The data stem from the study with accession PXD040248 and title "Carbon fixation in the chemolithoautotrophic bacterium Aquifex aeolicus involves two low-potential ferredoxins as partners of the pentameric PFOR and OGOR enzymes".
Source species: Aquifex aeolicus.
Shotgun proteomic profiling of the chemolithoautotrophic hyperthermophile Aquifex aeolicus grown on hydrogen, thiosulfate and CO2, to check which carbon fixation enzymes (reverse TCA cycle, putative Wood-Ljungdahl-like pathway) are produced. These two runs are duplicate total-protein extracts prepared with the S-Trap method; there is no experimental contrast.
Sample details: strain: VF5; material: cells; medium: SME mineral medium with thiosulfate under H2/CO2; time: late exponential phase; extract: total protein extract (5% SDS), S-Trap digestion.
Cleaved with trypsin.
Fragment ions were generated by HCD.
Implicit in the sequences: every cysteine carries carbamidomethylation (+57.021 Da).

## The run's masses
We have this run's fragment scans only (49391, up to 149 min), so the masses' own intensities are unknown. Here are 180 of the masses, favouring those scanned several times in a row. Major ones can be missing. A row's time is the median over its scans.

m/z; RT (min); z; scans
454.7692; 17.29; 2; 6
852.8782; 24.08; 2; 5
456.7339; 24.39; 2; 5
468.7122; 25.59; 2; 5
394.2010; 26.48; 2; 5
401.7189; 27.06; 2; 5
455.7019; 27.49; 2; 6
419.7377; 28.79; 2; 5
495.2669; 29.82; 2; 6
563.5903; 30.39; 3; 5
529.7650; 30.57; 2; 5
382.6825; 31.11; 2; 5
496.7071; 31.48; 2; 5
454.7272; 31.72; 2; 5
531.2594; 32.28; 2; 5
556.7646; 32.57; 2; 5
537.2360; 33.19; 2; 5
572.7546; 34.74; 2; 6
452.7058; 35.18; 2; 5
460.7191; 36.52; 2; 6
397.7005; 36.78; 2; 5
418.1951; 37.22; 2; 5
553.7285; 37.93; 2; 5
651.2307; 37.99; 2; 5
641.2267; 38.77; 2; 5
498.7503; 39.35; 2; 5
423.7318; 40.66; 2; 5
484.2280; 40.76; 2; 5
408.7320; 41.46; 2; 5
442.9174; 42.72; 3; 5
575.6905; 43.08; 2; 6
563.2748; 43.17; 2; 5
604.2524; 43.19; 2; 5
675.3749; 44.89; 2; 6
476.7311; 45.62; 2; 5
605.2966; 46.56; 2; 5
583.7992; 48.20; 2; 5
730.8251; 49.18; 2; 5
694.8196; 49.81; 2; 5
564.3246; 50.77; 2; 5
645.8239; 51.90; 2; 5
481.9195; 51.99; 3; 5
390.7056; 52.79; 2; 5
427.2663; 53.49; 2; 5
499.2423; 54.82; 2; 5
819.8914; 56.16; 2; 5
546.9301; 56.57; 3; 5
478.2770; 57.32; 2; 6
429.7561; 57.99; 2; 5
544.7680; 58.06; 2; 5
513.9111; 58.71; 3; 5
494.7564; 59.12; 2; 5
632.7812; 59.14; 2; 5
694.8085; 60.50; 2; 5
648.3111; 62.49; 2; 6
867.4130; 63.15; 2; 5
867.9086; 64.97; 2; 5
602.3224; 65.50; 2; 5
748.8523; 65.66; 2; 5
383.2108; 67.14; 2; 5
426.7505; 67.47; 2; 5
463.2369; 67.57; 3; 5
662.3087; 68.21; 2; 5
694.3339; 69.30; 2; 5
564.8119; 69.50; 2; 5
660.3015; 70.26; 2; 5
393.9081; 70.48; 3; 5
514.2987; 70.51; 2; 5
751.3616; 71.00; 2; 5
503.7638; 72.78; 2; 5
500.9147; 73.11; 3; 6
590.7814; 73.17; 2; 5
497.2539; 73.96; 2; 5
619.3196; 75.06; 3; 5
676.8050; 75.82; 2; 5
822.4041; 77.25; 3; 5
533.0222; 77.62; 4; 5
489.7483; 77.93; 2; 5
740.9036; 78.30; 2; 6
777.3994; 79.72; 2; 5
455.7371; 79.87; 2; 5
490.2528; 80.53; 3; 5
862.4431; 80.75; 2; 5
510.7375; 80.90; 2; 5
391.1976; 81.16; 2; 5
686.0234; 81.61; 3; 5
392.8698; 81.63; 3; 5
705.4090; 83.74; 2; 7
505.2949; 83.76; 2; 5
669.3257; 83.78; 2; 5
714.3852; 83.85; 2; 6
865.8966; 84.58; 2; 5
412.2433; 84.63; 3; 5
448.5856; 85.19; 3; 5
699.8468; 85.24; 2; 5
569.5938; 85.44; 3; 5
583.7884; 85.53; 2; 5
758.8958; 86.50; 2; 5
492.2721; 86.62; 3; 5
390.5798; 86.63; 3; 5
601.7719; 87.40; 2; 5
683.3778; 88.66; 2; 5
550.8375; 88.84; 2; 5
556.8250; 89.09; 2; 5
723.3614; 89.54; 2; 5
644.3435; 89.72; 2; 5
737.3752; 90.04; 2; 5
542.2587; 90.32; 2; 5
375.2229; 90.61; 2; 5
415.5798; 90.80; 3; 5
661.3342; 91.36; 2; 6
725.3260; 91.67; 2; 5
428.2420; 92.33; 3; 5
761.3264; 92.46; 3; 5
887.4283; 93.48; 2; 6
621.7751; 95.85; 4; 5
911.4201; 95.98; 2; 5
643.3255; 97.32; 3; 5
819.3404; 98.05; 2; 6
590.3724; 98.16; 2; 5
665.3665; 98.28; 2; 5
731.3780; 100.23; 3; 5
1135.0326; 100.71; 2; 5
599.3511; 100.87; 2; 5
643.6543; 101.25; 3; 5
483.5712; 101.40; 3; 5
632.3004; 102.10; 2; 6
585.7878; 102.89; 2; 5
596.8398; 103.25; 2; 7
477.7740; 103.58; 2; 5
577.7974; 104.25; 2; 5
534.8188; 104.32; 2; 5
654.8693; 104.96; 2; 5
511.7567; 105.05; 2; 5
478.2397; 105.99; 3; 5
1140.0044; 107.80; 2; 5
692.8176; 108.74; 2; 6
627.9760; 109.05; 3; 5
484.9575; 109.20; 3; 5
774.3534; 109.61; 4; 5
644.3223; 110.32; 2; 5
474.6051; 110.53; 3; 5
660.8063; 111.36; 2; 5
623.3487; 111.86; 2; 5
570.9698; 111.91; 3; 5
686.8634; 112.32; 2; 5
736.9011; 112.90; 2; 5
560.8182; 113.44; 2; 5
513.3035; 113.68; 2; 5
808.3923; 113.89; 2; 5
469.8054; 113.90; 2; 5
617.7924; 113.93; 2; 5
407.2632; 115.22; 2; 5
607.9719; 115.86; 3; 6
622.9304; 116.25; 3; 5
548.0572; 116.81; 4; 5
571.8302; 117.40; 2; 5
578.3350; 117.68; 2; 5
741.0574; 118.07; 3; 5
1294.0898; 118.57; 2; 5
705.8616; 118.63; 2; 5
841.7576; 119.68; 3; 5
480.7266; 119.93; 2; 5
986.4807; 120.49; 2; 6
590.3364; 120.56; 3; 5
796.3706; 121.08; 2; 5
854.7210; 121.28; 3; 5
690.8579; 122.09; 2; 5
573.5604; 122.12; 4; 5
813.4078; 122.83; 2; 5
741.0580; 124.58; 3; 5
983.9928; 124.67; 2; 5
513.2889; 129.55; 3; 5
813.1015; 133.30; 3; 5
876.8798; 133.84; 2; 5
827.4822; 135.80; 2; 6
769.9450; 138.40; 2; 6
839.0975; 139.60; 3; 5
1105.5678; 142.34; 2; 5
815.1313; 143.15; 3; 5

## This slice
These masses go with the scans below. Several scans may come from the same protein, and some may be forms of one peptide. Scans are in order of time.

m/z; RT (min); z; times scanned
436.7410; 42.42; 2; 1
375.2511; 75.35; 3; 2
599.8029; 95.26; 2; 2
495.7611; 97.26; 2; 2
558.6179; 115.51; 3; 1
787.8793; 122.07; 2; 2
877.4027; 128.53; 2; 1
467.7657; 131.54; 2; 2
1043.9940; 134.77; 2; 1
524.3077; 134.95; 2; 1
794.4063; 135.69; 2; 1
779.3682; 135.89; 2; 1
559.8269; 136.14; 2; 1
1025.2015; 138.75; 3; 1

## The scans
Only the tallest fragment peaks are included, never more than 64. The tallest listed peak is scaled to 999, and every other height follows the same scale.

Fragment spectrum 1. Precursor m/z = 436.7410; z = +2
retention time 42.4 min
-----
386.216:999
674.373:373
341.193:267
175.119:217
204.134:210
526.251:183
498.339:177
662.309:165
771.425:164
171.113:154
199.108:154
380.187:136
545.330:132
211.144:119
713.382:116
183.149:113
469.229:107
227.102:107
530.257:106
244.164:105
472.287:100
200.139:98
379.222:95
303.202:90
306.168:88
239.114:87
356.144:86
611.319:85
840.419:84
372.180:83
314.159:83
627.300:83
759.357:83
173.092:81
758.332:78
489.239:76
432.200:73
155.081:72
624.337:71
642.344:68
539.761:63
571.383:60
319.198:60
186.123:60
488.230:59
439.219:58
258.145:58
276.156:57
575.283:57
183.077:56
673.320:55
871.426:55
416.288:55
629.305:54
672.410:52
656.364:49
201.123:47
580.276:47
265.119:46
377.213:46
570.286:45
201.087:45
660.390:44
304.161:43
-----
Best hit: TPEELVGK - 99%
From: Methionine--tRNA ligase (metG', O66738)
Annotated peaks: 204.134 (y2 +GK), 303.202 (y3 +V), 416.288 (y4 +L), 545.330 (y5 +E), 674.373 (y6 +E), 771.425 (y7 +P), 386.216 (y7(2+)), 199.108 (b2 +TP), 186.123 (y2-H2O), 656.364 (y6-H2O), 377.213 (y7-H2O(2+)), 171.113 (a2), 356.144 (internal PEE), 372.180 (internal EEL), 469.229 (internal PEEL)

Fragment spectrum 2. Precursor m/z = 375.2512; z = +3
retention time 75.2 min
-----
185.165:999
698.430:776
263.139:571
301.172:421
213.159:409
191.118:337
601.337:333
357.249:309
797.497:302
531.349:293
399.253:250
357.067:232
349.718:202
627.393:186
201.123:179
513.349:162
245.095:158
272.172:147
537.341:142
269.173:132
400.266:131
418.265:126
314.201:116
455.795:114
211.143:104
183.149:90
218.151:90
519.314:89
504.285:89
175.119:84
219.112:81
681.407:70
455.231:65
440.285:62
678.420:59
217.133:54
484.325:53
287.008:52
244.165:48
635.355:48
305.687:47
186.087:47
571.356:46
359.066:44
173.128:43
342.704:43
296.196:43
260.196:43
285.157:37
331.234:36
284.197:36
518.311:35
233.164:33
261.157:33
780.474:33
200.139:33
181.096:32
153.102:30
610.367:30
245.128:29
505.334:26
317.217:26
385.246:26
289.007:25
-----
Best hit: IVIVANLKPR selected as M+1 - 99%
From: Methionine--tRNA ligase (metG', O66738)
Annotated peaks: 175.119 (y1 +R), 272.172 (y2 +P), 400.266 (y3 +K), 513.349 (y4 +L), 627.393 (y5 +N), 314.201 (y5(2+)), 698.430 (y6 +A), 349.718 (y6(2+)), 797.497 (y7 +V), 399.253 (y7(2+)), 455.795 (y8(2+) +I), 505.334 (y9(2+) +V), 213.159 (b2 +IV), 610.367 (y5-NH3), 305.687 (y5-NH3(2+)), 681.407 (y6-NH3), 780.474 (y7-NH3), 185.165 (a2), 186.087 (internal AN), 284.197 (internal IVA), 285.157 (internal VAN)

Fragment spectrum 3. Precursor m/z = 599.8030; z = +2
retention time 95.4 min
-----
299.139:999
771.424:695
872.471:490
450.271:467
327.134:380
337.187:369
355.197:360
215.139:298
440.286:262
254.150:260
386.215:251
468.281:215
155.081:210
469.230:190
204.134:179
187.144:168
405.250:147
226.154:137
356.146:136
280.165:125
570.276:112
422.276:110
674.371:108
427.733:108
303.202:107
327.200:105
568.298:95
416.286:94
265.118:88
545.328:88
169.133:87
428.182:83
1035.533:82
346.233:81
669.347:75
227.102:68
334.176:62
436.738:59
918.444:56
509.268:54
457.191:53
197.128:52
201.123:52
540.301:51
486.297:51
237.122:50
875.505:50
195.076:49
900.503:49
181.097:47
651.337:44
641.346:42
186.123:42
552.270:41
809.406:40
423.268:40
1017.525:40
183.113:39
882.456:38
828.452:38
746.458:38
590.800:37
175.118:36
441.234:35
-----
Relative to scan 1, the neutral mass is about 326.12 Da heavier. Shared peaks include that scan's y2, y3, y4, y5, y6, y7 and y7(2+).
Best hit: YYTPEELVGK - 99%
From: Methionine--tRNA ligase (metG', O66738)
Annotated peaks: 204.134 (y2 +GK), 303.202 (y3 +V), 416.286 (y4 +L), 545.328 (y5 +E), 674.371 (y6 +E), 771.424 (y7 +P), 386.215 (y7(2+)), 872.471 (y8 +T), 436.738 (y8(2+)), 1035.533 (y9 +Y), 327.134 (b2 +YY), 428.182 (b3 +T), 186.123 (y2-H2O), 427.733 (y8-H2O(2+)), 1017.525 (y9-H2O), 509.268 (y9-H2O(2+)), 299.139 (a2), 590.800 (precursor-H2O(2+)), 227.102 (internal PE), 237.122 (internal YT-CO), 265.118 (internal YT), 356.146 (internal PEE), 457.191 (internal TPEE), 469.230 (internal PEEL), 568.298 (internal PEELV)

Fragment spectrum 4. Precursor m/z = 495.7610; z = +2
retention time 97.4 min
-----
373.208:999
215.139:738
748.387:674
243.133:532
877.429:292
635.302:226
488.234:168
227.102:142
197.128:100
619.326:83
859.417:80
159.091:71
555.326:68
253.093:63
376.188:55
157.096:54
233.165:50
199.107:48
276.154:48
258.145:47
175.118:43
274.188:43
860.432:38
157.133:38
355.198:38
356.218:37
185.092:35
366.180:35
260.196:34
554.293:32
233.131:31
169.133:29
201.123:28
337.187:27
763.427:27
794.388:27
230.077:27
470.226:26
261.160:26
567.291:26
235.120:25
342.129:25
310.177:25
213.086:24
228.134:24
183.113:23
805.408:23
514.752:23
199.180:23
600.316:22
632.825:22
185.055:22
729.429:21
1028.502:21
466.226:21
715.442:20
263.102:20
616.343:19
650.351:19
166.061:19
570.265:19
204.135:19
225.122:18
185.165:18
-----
Best hit: LELFDPEK - 99%
From: Methyltransferase domain-containing protein (aq_1457, O67440)
Annotated peaks: 276.154 (y2 +EK), 373.208 (y3 +P), 488.234 (y4 +D), 635.302 (y5 +F), 748.387 (y6 +L), 877.429 (y7 +E), 243.133 (b2 +LE), 356.218 (b3 +L), 258.145 (y2-H2O), 355.198 (y3-H2O), 470.226 (y4-H2O), 366.180 (y6-NH3(2+)), 859.417 (y7-H2O), 225.122 (b2-H2O), 215.139 (a2), 185.092 (internal DP-CO), 199.107 (internal PE-CO), 213.086 (internal DP), 227.102 (internal PE), 233.165 (internal LF-CO), 261.160 (internal LF), 263.102 (internal FD), 342.129 (internal DPE), 376.188 (internal LFD)

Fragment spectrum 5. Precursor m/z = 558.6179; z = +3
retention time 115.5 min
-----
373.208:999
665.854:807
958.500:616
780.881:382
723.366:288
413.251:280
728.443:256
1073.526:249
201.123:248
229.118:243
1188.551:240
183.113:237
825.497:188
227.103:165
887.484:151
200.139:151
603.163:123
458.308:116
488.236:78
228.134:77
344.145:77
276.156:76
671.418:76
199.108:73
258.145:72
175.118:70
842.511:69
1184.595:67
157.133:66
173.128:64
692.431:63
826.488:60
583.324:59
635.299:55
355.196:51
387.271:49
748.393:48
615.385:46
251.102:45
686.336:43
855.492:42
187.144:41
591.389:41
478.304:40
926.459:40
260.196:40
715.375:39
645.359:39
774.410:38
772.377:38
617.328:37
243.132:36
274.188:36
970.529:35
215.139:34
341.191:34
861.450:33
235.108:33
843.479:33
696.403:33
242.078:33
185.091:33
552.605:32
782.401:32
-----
Compared with scan 4, this peptide measures about 683.32 Da heavier. Recurring here: that scan's y2, y3, y4, y5 and y6. Moved by the same mass: scan 4's b2 to 926.459 (b8 here).
Best hit: LDDPSRLELFDPEK - 99%
From: Methyltransferase domain-containing protein (aq_1457, O67440)
Annotated peaks: 276.156 (y2 +EK), 373.208 (y3 +P), 488.236 (y4 +D), 635.299 (y5 +F), 748.393 (y6 +L), 617.328 (y10(2+)), 665.854 (y11(2+) +P), 723.366 (y12(2+) +D), 780.881 (y13(2+) +D), 229.118 (b2 +LD), 344.145 (b3 +D), 926.459 (b8), 258.145 (y2-H2O), 355.196 (y3-H2O), 201.123 (a2), 185.091 (internal PS), 199.108 (internal PE-CO), 215.139 (internal LE-CO), 227.103 (internal PE), 243.132 (internal LE), 341.191 (internal PSR), 583.324 (internal PSRLE), 696.403 (internal PSRLEL)

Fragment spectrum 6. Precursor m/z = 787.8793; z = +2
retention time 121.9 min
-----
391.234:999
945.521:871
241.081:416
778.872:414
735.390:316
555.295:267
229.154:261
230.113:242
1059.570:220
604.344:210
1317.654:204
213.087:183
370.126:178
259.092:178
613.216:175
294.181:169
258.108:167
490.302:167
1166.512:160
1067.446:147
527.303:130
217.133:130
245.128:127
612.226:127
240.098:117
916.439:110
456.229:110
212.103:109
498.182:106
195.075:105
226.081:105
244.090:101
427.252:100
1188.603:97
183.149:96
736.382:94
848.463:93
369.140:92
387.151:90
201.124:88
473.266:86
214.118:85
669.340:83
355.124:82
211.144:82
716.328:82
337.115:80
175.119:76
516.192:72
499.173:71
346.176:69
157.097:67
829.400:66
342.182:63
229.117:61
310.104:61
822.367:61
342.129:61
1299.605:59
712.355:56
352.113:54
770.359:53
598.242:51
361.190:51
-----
Best hit: QEEENPLMNVPFK - 99%
From: Methyltransferase domain-containing protein (aq_1457, O67440)
Annotated peaks: 294.181 (y2 +FK), 391.234 (y3 +P), 490.302 (y4 +V), 604.344 (y5 +N), 735.390 (y6 +M), 848.463 (y7 +L), 945.521 (y8 +P), 473.266 (y8(2+)), 1059.570 (y9 +N), 1188.603 (y10 +E), 1317.654 (y11 +E), 258.108 (b2 +QE), 387.151 (b3 +E), 516.192 (b4 +E), 240.098 (b2-H2O), 241.081 (b2-NH3), 369.140 (b3-H2O), 370.126 (b3-NH3), 498.182 (b4-H2O), 499.173 (b4-NH3), 612.226 (b5-H2O), 613.216 (b5-NH3), 822.367 (b7-H2O), 1067.446 (b9-H2O), 1166.512 (b10-H2O), 230.113 (a2), 778.872 (precursor-H2O(2+)), 183.149 (internal PL-CO), 211.144 (internal PL), 212.103 (internal NP), 214.118 (internal NV), 217.133 (internal PF-CO), 226.081 (internal EN-H2O), 244.090 (internal EN), 245.128 (internal PF), 259.092 (internal EE), 342.182 (internal PLM), 456.229 (internal NPLM), 555.295 (internal PLMNV)

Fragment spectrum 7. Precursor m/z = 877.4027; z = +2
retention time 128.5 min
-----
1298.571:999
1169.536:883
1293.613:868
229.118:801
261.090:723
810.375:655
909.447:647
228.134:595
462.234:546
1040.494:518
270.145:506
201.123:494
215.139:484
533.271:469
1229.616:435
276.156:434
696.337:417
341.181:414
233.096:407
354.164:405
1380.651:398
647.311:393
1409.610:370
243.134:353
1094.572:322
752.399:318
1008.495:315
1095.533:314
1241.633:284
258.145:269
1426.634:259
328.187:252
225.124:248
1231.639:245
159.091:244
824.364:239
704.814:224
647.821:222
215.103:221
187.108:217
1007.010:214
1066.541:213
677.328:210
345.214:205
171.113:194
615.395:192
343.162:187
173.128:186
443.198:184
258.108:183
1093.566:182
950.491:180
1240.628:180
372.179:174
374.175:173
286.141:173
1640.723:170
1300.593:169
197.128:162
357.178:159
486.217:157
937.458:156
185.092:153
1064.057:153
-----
Best hit: IDVQEEMVNYAWEK - 90%
From: Methyltransferase domain-containing protein (aq_1457, O67440)
Annotated peaks: 276.156 (y2 +EK), 462.234 (y3 +W), 533.271 (y4 +A), 696.337 (y5 +Y), 810.375 (y6 +N), 909.447 (y7 +V), 1040.494 (y8 +M), 1169.536 (y9 +E), 1298.571 (y10 +E), 1426.634 (y11 +Q), 1640.723 (y13 +DV), 229.118 (b2 +ID), 328.187 (b3 +V), 258.145 (y2-H2O), 1409.610 (y11-NH3), 704.814 (y11-H2O(2+)), 201.123 (a2), 343.162 (internal DVQ), 357.178 (internal VQE), 486.217 (internal VQEE), 159.091 (immonium W)

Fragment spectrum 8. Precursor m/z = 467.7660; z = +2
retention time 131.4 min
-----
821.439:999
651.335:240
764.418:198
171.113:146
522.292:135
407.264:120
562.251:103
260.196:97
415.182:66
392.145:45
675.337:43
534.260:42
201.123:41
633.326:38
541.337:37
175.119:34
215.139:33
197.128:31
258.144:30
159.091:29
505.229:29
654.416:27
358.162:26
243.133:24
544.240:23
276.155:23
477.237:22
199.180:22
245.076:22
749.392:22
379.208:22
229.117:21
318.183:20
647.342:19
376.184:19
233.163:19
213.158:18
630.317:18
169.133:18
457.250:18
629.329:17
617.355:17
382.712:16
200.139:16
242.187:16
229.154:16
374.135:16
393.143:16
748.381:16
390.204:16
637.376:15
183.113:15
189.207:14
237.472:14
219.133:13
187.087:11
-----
Best hit: IGIEDFLK - 99%
From: Methionine--tRNA ligase (metG', O66738)
Annotated peaks: 260.196 (y2 +LK), 407.264 (y3 +F), 522.292 (y4 +D), 651.335 (y5 +E), 764.418 (y6 +I), 382.712 (y6(2+)), 821.439 (y7 +G), 171.113 (b2 +IG), 675.337 (b6), 242.187 (y2-H2O), 633.326 (y5-H2O), 647.342 (a6), 215.139 (internal IE-CO), 243.133 (internal IE), 245.076 (internal ED), 358.162 (internal IED), 374.135 (internal EDF-H2O), 376.184 (internal DFL), 392.145 (internal EDF), 415.182 (internal GIED), 505.229 (internal IEDF)

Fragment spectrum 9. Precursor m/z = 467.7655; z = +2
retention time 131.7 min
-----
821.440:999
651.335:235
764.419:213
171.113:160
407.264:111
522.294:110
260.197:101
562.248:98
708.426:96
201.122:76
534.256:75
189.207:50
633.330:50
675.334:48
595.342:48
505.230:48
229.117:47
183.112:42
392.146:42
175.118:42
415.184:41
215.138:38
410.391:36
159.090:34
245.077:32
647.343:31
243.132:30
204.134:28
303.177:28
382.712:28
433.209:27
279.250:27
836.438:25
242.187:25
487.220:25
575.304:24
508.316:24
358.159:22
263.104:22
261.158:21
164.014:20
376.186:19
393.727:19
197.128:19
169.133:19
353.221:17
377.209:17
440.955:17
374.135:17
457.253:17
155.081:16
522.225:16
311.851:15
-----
The same precursor as scan 8 and at about the same time. Recurring here: scan 8's b6, y2, y3, y4, y5, y6, y6(2+) and y7.
Best hit: IGIEDFLK - 99%
From: Methionine--tRNA ligase (metG', O66738)
Annotated peaks: 260.197 (y2 +LK), 407.264 (y3 +F), 522.294 (y4 +D), 651.335 (y5 +E), 764.419 (y6 +I), 382.712 (y6(2+)), 821.440 (y7 +G), 171.113 (b2 +IG), 675.334 (b6), 242.187 (y2-H2O), 633.330 (y5-H2O), 647.343 (a6), 215.138 (internal IE-CO), 243.132 (internal IE), 245.077 (internal ED), 261.158 (internal FL), 263.104 (internal DF), 358.159 (internal IED), 374.135 (internal EDF-H2O), 376.186 (internal DFL), 392.146 (internal EDF), 415.184 (internal GIED), 505.230 (internal IEDF)

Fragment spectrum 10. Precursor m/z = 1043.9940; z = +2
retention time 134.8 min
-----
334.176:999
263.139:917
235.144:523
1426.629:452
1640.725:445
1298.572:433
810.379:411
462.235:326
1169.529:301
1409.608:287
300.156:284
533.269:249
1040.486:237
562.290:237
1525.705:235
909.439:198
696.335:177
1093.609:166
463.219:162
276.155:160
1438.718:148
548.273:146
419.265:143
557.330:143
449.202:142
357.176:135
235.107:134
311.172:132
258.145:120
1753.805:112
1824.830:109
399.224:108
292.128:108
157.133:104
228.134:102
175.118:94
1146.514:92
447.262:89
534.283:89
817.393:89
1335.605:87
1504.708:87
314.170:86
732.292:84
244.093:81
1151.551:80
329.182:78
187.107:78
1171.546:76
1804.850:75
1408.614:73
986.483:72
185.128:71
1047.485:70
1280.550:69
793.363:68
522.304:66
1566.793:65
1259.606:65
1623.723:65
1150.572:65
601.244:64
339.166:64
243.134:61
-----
Against scan 7, the neutral mass is about 333.18 Da heavier. Shared peaks include scan 7's y5, y6, y7, y8, y9, y10, y11 and y13. Shifted by that mass: scan 7's b2 to 562.290 (b5 here).
Best hit: VYAIDVQEEMVNYAWEK - 99%
From: Methyltransferase domain-containing protein (aq_1457, O67440)
Annotated peaks: 276.155 (y2 +EK), 462.235 (y3 +W), 533.269 (y4 +A), 696.335 (y5 +Y), 810.379 (y6 +N), 909.439 (y7 +V), 1040.486 (y8 +M), 1169.529 (y9 +E), 1298.572 (y10 +E), 1426.629 (y11 +Q), 1525.705 (y12 +V), 1640.725 (y13 +D), 1753.805 (y14 +I), 263.139 (b2 +VY), 334.176 (b3 +A), 447.262 (b4 +I), 562.290 (b5 +D), 258.145 (y2-H2O), 1280.550 (y10-H2O), 1408.614 (y11-H2O), 1409.608 (y11-NH3), 1259.606 (b11-H2O), 235.144 (a2), 419.265 (a4), 157.133 (internal AI-CO), 185.128 (internal AI), 228.134 (internal VQ), 235.107 (internal YA), 300.156 (internal AID), 399.224 (internal AIDV), 463.219 (internal YAID)
Likely co-fragmented peptide: EGGIIETEGPIDISNVMLICPNCNKPTR/3 at m/z 1043.17, with 175.118 (y1), 244.093 (b3), 357.176 (b4), 986.483 (y8), 1146.514 (y9)

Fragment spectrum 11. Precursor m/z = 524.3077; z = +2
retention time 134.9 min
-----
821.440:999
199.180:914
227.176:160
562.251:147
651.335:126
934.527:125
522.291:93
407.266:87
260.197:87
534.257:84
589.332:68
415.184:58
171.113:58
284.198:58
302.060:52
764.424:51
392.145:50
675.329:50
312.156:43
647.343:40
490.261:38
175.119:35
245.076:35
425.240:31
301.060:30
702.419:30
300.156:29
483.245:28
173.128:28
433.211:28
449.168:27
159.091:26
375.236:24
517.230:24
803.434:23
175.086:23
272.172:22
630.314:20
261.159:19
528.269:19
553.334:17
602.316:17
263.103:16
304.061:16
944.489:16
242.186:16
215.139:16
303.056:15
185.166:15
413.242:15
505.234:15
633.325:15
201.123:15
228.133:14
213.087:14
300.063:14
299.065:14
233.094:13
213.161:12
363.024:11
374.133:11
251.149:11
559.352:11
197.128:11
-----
Relative to scan 8, the neutral mass is about 113.08 Da heavier. Shared peaks include that scan's y2, y3, y4, y5, y6 and y7. Shifted by that mass: that scan's b2 to 284.198 (b3 here).
Best hit: LIGIEDFLK - 99%
From: Methionine--tRNA ligase (metG', O66738)
Annotated peaks: 260.197 (y2 +LK), 407.266 (y3 +F), 522.291 (y4 +D), 651.335 (y5 +E), 764.424 (y6 +I), 821.440 (y7 +G), 934.527 (y8 +I), 227.176 (b2 +LI), 284.198 (b3 +G), 242.186 (y2-H2O), 633.325 (y5-H2O), 803.434 (y7-H2O), 199.180 (a2), 171.113 (internal IG), 245.076 (internal ED), 261.159 (internal FL), 263.103 (internal DF), 300.156 (internal GIE), 374.133 (internal EDF-H2O), 392.145 (internal EDF), 413.242 (internal IGIE), 415.184 (internal GIED)

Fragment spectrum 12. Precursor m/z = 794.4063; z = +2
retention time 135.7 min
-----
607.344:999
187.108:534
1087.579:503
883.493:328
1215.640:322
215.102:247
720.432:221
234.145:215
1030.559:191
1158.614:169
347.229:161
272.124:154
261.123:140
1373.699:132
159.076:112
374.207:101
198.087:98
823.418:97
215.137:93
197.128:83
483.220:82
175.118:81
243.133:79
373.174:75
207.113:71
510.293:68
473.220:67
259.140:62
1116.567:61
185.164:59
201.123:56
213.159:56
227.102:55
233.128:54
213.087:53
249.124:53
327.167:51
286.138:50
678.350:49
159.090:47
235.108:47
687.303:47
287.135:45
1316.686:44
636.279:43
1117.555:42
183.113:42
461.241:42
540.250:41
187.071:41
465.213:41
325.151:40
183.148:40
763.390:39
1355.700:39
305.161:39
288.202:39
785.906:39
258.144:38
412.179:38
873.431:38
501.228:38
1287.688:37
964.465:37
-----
Best hit: DVGTGAGFYLPYLSK - 99%
From: Methyltransferase domain-containing protein (aq_1457, O67440)
Annotated peaks: 234.145 (y2 +SK), 347.229 (y3 +L), 510.293 (y4 +Y), 607.344 (y5 +P), 720.432 (y6 +L), 883.493 (y7 +Y), 1030.559 (y8 +F), 1087.579 (y9 +G), 1158.614 (y10 +A), 1215.640 (y11 +G), 1316.686 (y12 +T), 1373.699 (y13 +G), 215.102 (b2 +DV), 272.124 (b3 +G), 373.174 (b4 +T), 501.228 (b6 +GA), 1355.700 (y13-H2O), 678.350 (y13-H2O(2+)), 412.179 (b5-H2O), 483.220 (b6-H2O), 687.303 (b8-H2O), 187.108 (a2), 159.076 (internal GT), 183.113 (internal LS-H2O), 201.123 (internal LS), 233.128 (internal PY-CO), 258.144 (internal VGT), 261.123 (internal PY), 287.135 (internal GTGA), 374.207 (internal YLP), 461.241 (internal PYLS)

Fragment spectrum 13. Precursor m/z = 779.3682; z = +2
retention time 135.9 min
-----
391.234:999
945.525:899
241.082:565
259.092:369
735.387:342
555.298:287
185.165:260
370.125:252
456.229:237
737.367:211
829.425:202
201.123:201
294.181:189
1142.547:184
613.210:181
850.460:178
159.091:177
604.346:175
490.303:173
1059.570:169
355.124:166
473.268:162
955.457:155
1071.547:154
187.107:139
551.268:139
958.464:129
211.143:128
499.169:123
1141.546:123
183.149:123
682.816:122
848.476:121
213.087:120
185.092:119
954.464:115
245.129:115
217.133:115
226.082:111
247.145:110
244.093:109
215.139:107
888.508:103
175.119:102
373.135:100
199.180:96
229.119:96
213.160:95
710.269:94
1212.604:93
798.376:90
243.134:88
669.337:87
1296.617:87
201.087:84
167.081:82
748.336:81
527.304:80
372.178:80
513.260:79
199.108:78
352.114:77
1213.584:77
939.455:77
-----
Relative to scan 6, the neutral mass is about 17.02 Da lighter. The peaks in common include scan 6's y3, y4, y5, y6, y7, y8, y8(2+) and y9. Moved by the same mass: scan 6's b2 to 241.082, b3 to 370.125, b4 to 499.169.
Best hit: [-17.0265]-QEEENPLMNVPFK - 99%
From: Methyltransferase domain-containing protein (aq_1457, O67440)
Annotated peaks: 294.181 (y2 +FK), 391.234 (y3 +P), 490.303 (y4 +V), 604.346 (y5 +N), 735.387 (y6 +M), 848.476 (y7 +L), 945.525 (y8 +P), 473.268 (y8(2+)), 1059.570 (y9 +N), 241.082 (b2 +[-17.0265]-QE), 370.125 (b3 +E), 499.169 (b4 +E), 613.210 (b5 +N), 710.269 (b6 +P), 352.114 (b3-H2O), 213.087 (a2), 183.149 (internal PL-CO), 211.143 (internal PL), 217.133 (internal PF-CO), 226.082 (internal EN-H2O), 244.093 (internal EN), 245.129 (internal PF), 259.092 (internal EE), 355.124 (internal EEN-H2O), 373.135 (internal EEN), 456.229 (internal NPLM), 555.298 (internal PLMNV)

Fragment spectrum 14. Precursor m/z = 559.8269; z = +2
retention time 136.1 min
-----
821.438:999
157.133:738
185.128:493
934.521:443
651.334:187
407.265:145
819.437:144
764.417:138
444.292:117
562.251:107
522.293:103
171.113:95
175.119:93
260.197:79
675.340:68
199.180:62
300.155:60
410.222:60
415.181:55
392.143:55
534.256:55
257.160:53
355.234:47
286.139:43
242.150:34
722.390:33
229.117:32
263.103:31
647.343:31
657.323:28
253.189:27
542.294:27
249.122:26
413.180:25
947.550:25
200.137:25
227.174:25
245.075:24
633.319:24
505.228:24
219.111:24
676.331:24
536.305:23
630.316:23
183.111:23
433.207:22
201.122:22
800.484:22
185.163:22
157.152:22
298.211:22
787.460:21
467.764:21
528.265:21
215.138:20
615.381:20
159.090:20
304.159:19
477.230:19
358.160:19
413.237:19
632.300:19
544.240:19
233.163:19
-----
Against scan 11, this peptide measures about 71.04 Da heavier. Recurring here: that scan's y2, y3, y4, y5, y6, y7 and y8. Shifted by that mass: that scan's b2 to 298.211 (b3 here), b3 to 355.234 (b4 here).
Best hit: ALIGIEDFLK - 99%
From: Methionine--tRNA ligase (metG', O66738)
Annotated peaks: 260.197 (y2 +LK), 407.265 (y3 +F), 522.293 (y4 +D), 651.334 (y5 +E), 764.417 (y6 +I), 821.438 (y7 +G), 934.521 (y8 +I), 467.764 (y8(2+)), 185.128 (b2 +AL), 298.211 (b3 +I), 355.234 (b4 +G), 633.319 (y5-H2O), 157.133 (a2), 171.113 (internal IG), 199.180 (internal LI-CO), 227.174 (internal LI), 245.075 (internal ED), 263.103 (internal DF), 358.160 (internal IED), 392.143 (internal EDF), 413.237 (internal IGIE), 415.181 (internal GIED), 505.228 (internal IEDF)
Likely co-fragmented peptide: ALDPWEFLK/2 at m/z 559.80, with 300.155 (b3), 536.305 (y4), 722.390 (y5), 819.437 (y6)

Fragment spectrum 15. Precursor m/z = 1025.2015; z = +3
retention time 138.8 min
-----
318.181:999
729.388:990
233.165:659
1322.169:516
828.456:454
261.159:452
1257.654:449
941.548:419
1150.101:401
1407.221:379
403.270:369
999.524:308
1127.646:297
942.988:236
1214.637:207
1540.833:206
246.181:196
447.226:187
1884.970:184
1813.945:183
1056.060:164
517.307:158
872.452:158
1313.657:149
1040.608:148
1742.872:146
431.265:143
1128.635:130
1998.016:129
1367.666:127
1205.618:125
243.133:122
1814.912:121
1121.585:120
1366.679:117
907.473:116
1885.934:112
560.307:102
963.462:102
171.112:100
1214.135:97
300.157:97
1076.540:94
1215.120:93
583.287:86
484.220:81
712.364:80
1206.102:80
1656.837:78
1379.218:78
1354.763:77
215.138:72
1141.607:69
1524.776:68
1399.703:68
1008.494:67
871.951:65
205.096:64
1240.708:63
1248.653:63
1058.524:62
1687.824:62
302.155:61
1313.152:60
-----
Best hit: IFGIESQGMILAASDGENLSVIVPDRDVK - 99%
From: Methionine--tRNA ligase (metG', O66738)
Annotated peaks: 246.181 (y2 +VK), 517.307 (y4 +RD), 729.388 (y6 +PD), 828.456 (y7 +V), 941.548 (y8 +I), 1040.608 (y9 +V), 1127.646 (y10 +S), 1240.708 (y11 +L), 1354.763 (y12 +N), 1540.833 (y14 +GE), 1742.872 (y16 +SD), 871.951 (y16(2+)), 1813.945 (y17 +A), 907.473 (y17(2+)), 1884.970 (y18 +A), 942.988 (y18(2+)), 999.524 (y19(2+) +L), 1056.060 (y20(2+) +I), 1121.585 (y21(2+) +M), 1150.101 (y22(2+) +G), 1214.135 (y23(2+) +Q), 1257.654 (y24(2+) +S), 1322.169 (y25(2+) +E), 1407.221 (y27(2+) +GI), 261.159 (b2 +IF), 318.181 (b3 +G), 431.265 (b4 +I), 560.307 (b5 +E), 963.462 (b9), 1076.540 (b10 +I), 712.364 (y6-NH3), 1205.618 (y23-NH3(2+)), 1248.653 (y24-H2O(2+)), 1313.152 (y25-H2O(2+)), 1313.657 (y25-NH3(2+)), 1058.524 (b10-H2O), 233.165 (a2), 403.270 (a4), 171.112 (internal GI), 205.096 (internal FG), 215.138 (internal IE-CO), 243.133 (internal IE), 300.157 (internal GIE), 302.155 (internal GMI), 447.226 (internal FGIE), 583.287 (internal PDRDV), 1214.637 (y23(2+) 13C)

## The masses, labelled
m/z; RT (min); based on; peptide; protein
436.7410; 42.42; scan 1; TPEELVGK; metG'
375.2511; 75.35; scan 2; IVIVANLKPR selected as M+1; metG'
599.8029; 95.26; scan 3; YYTPEELVGK; metG'
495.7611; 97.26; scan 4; LELFDPEK; Methyltransferase domain-containing protein (O67440)
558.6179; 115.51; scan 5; LDDPSRLELFDPEK; Methyltransferase domain-containing protein (O67440)
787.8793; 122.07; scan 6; QEEENPLMNVPFK; Methyltransferase domain-containing protein (O67440)
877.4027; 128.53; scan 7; IDVQEEMVNYAWEK; Methyltransferase domain-containing protein (O67440)
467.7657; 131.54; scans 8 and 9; IGIEDFLK; metG'
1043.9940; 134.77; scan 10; VYAIDVQEEMVNYAWEK; Methyltransferase domain-containing protein (O67440)
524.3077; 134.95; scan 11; LIGIEDFLK; metG'
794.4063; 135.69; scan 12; DVGTGAGFYLPYLSK; Methyltransferase domain-containing protein (O67440)
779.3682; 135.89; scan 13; [-17.0265]-QEEENPLMNVPFK; Methyltransferase domain-containing protein (O67440)
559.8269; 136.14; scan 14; ALIGIEDFLK; metG'
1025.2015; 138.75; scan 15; IFGIESQGMILAASDGENLSVIVPDRDVK; metG'

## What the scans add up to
- Scans 1, 2, 3, 8, 9, 11, 14 and 15: 7 peptides of Methionine--tRNA ligase (metG', O66738). These scans cover residues 5-14, 55-64, 66-75 and 77-105 of its 111 residues.
- Scans 4, 5, 6, 7, 10, 12 and 13: 6 peptides of Methyltransferase domain-containing protein (aq_1457, O67440). These scans cover residues 13-26, 41-55, 63-79 and 193-205 of its 210 residues.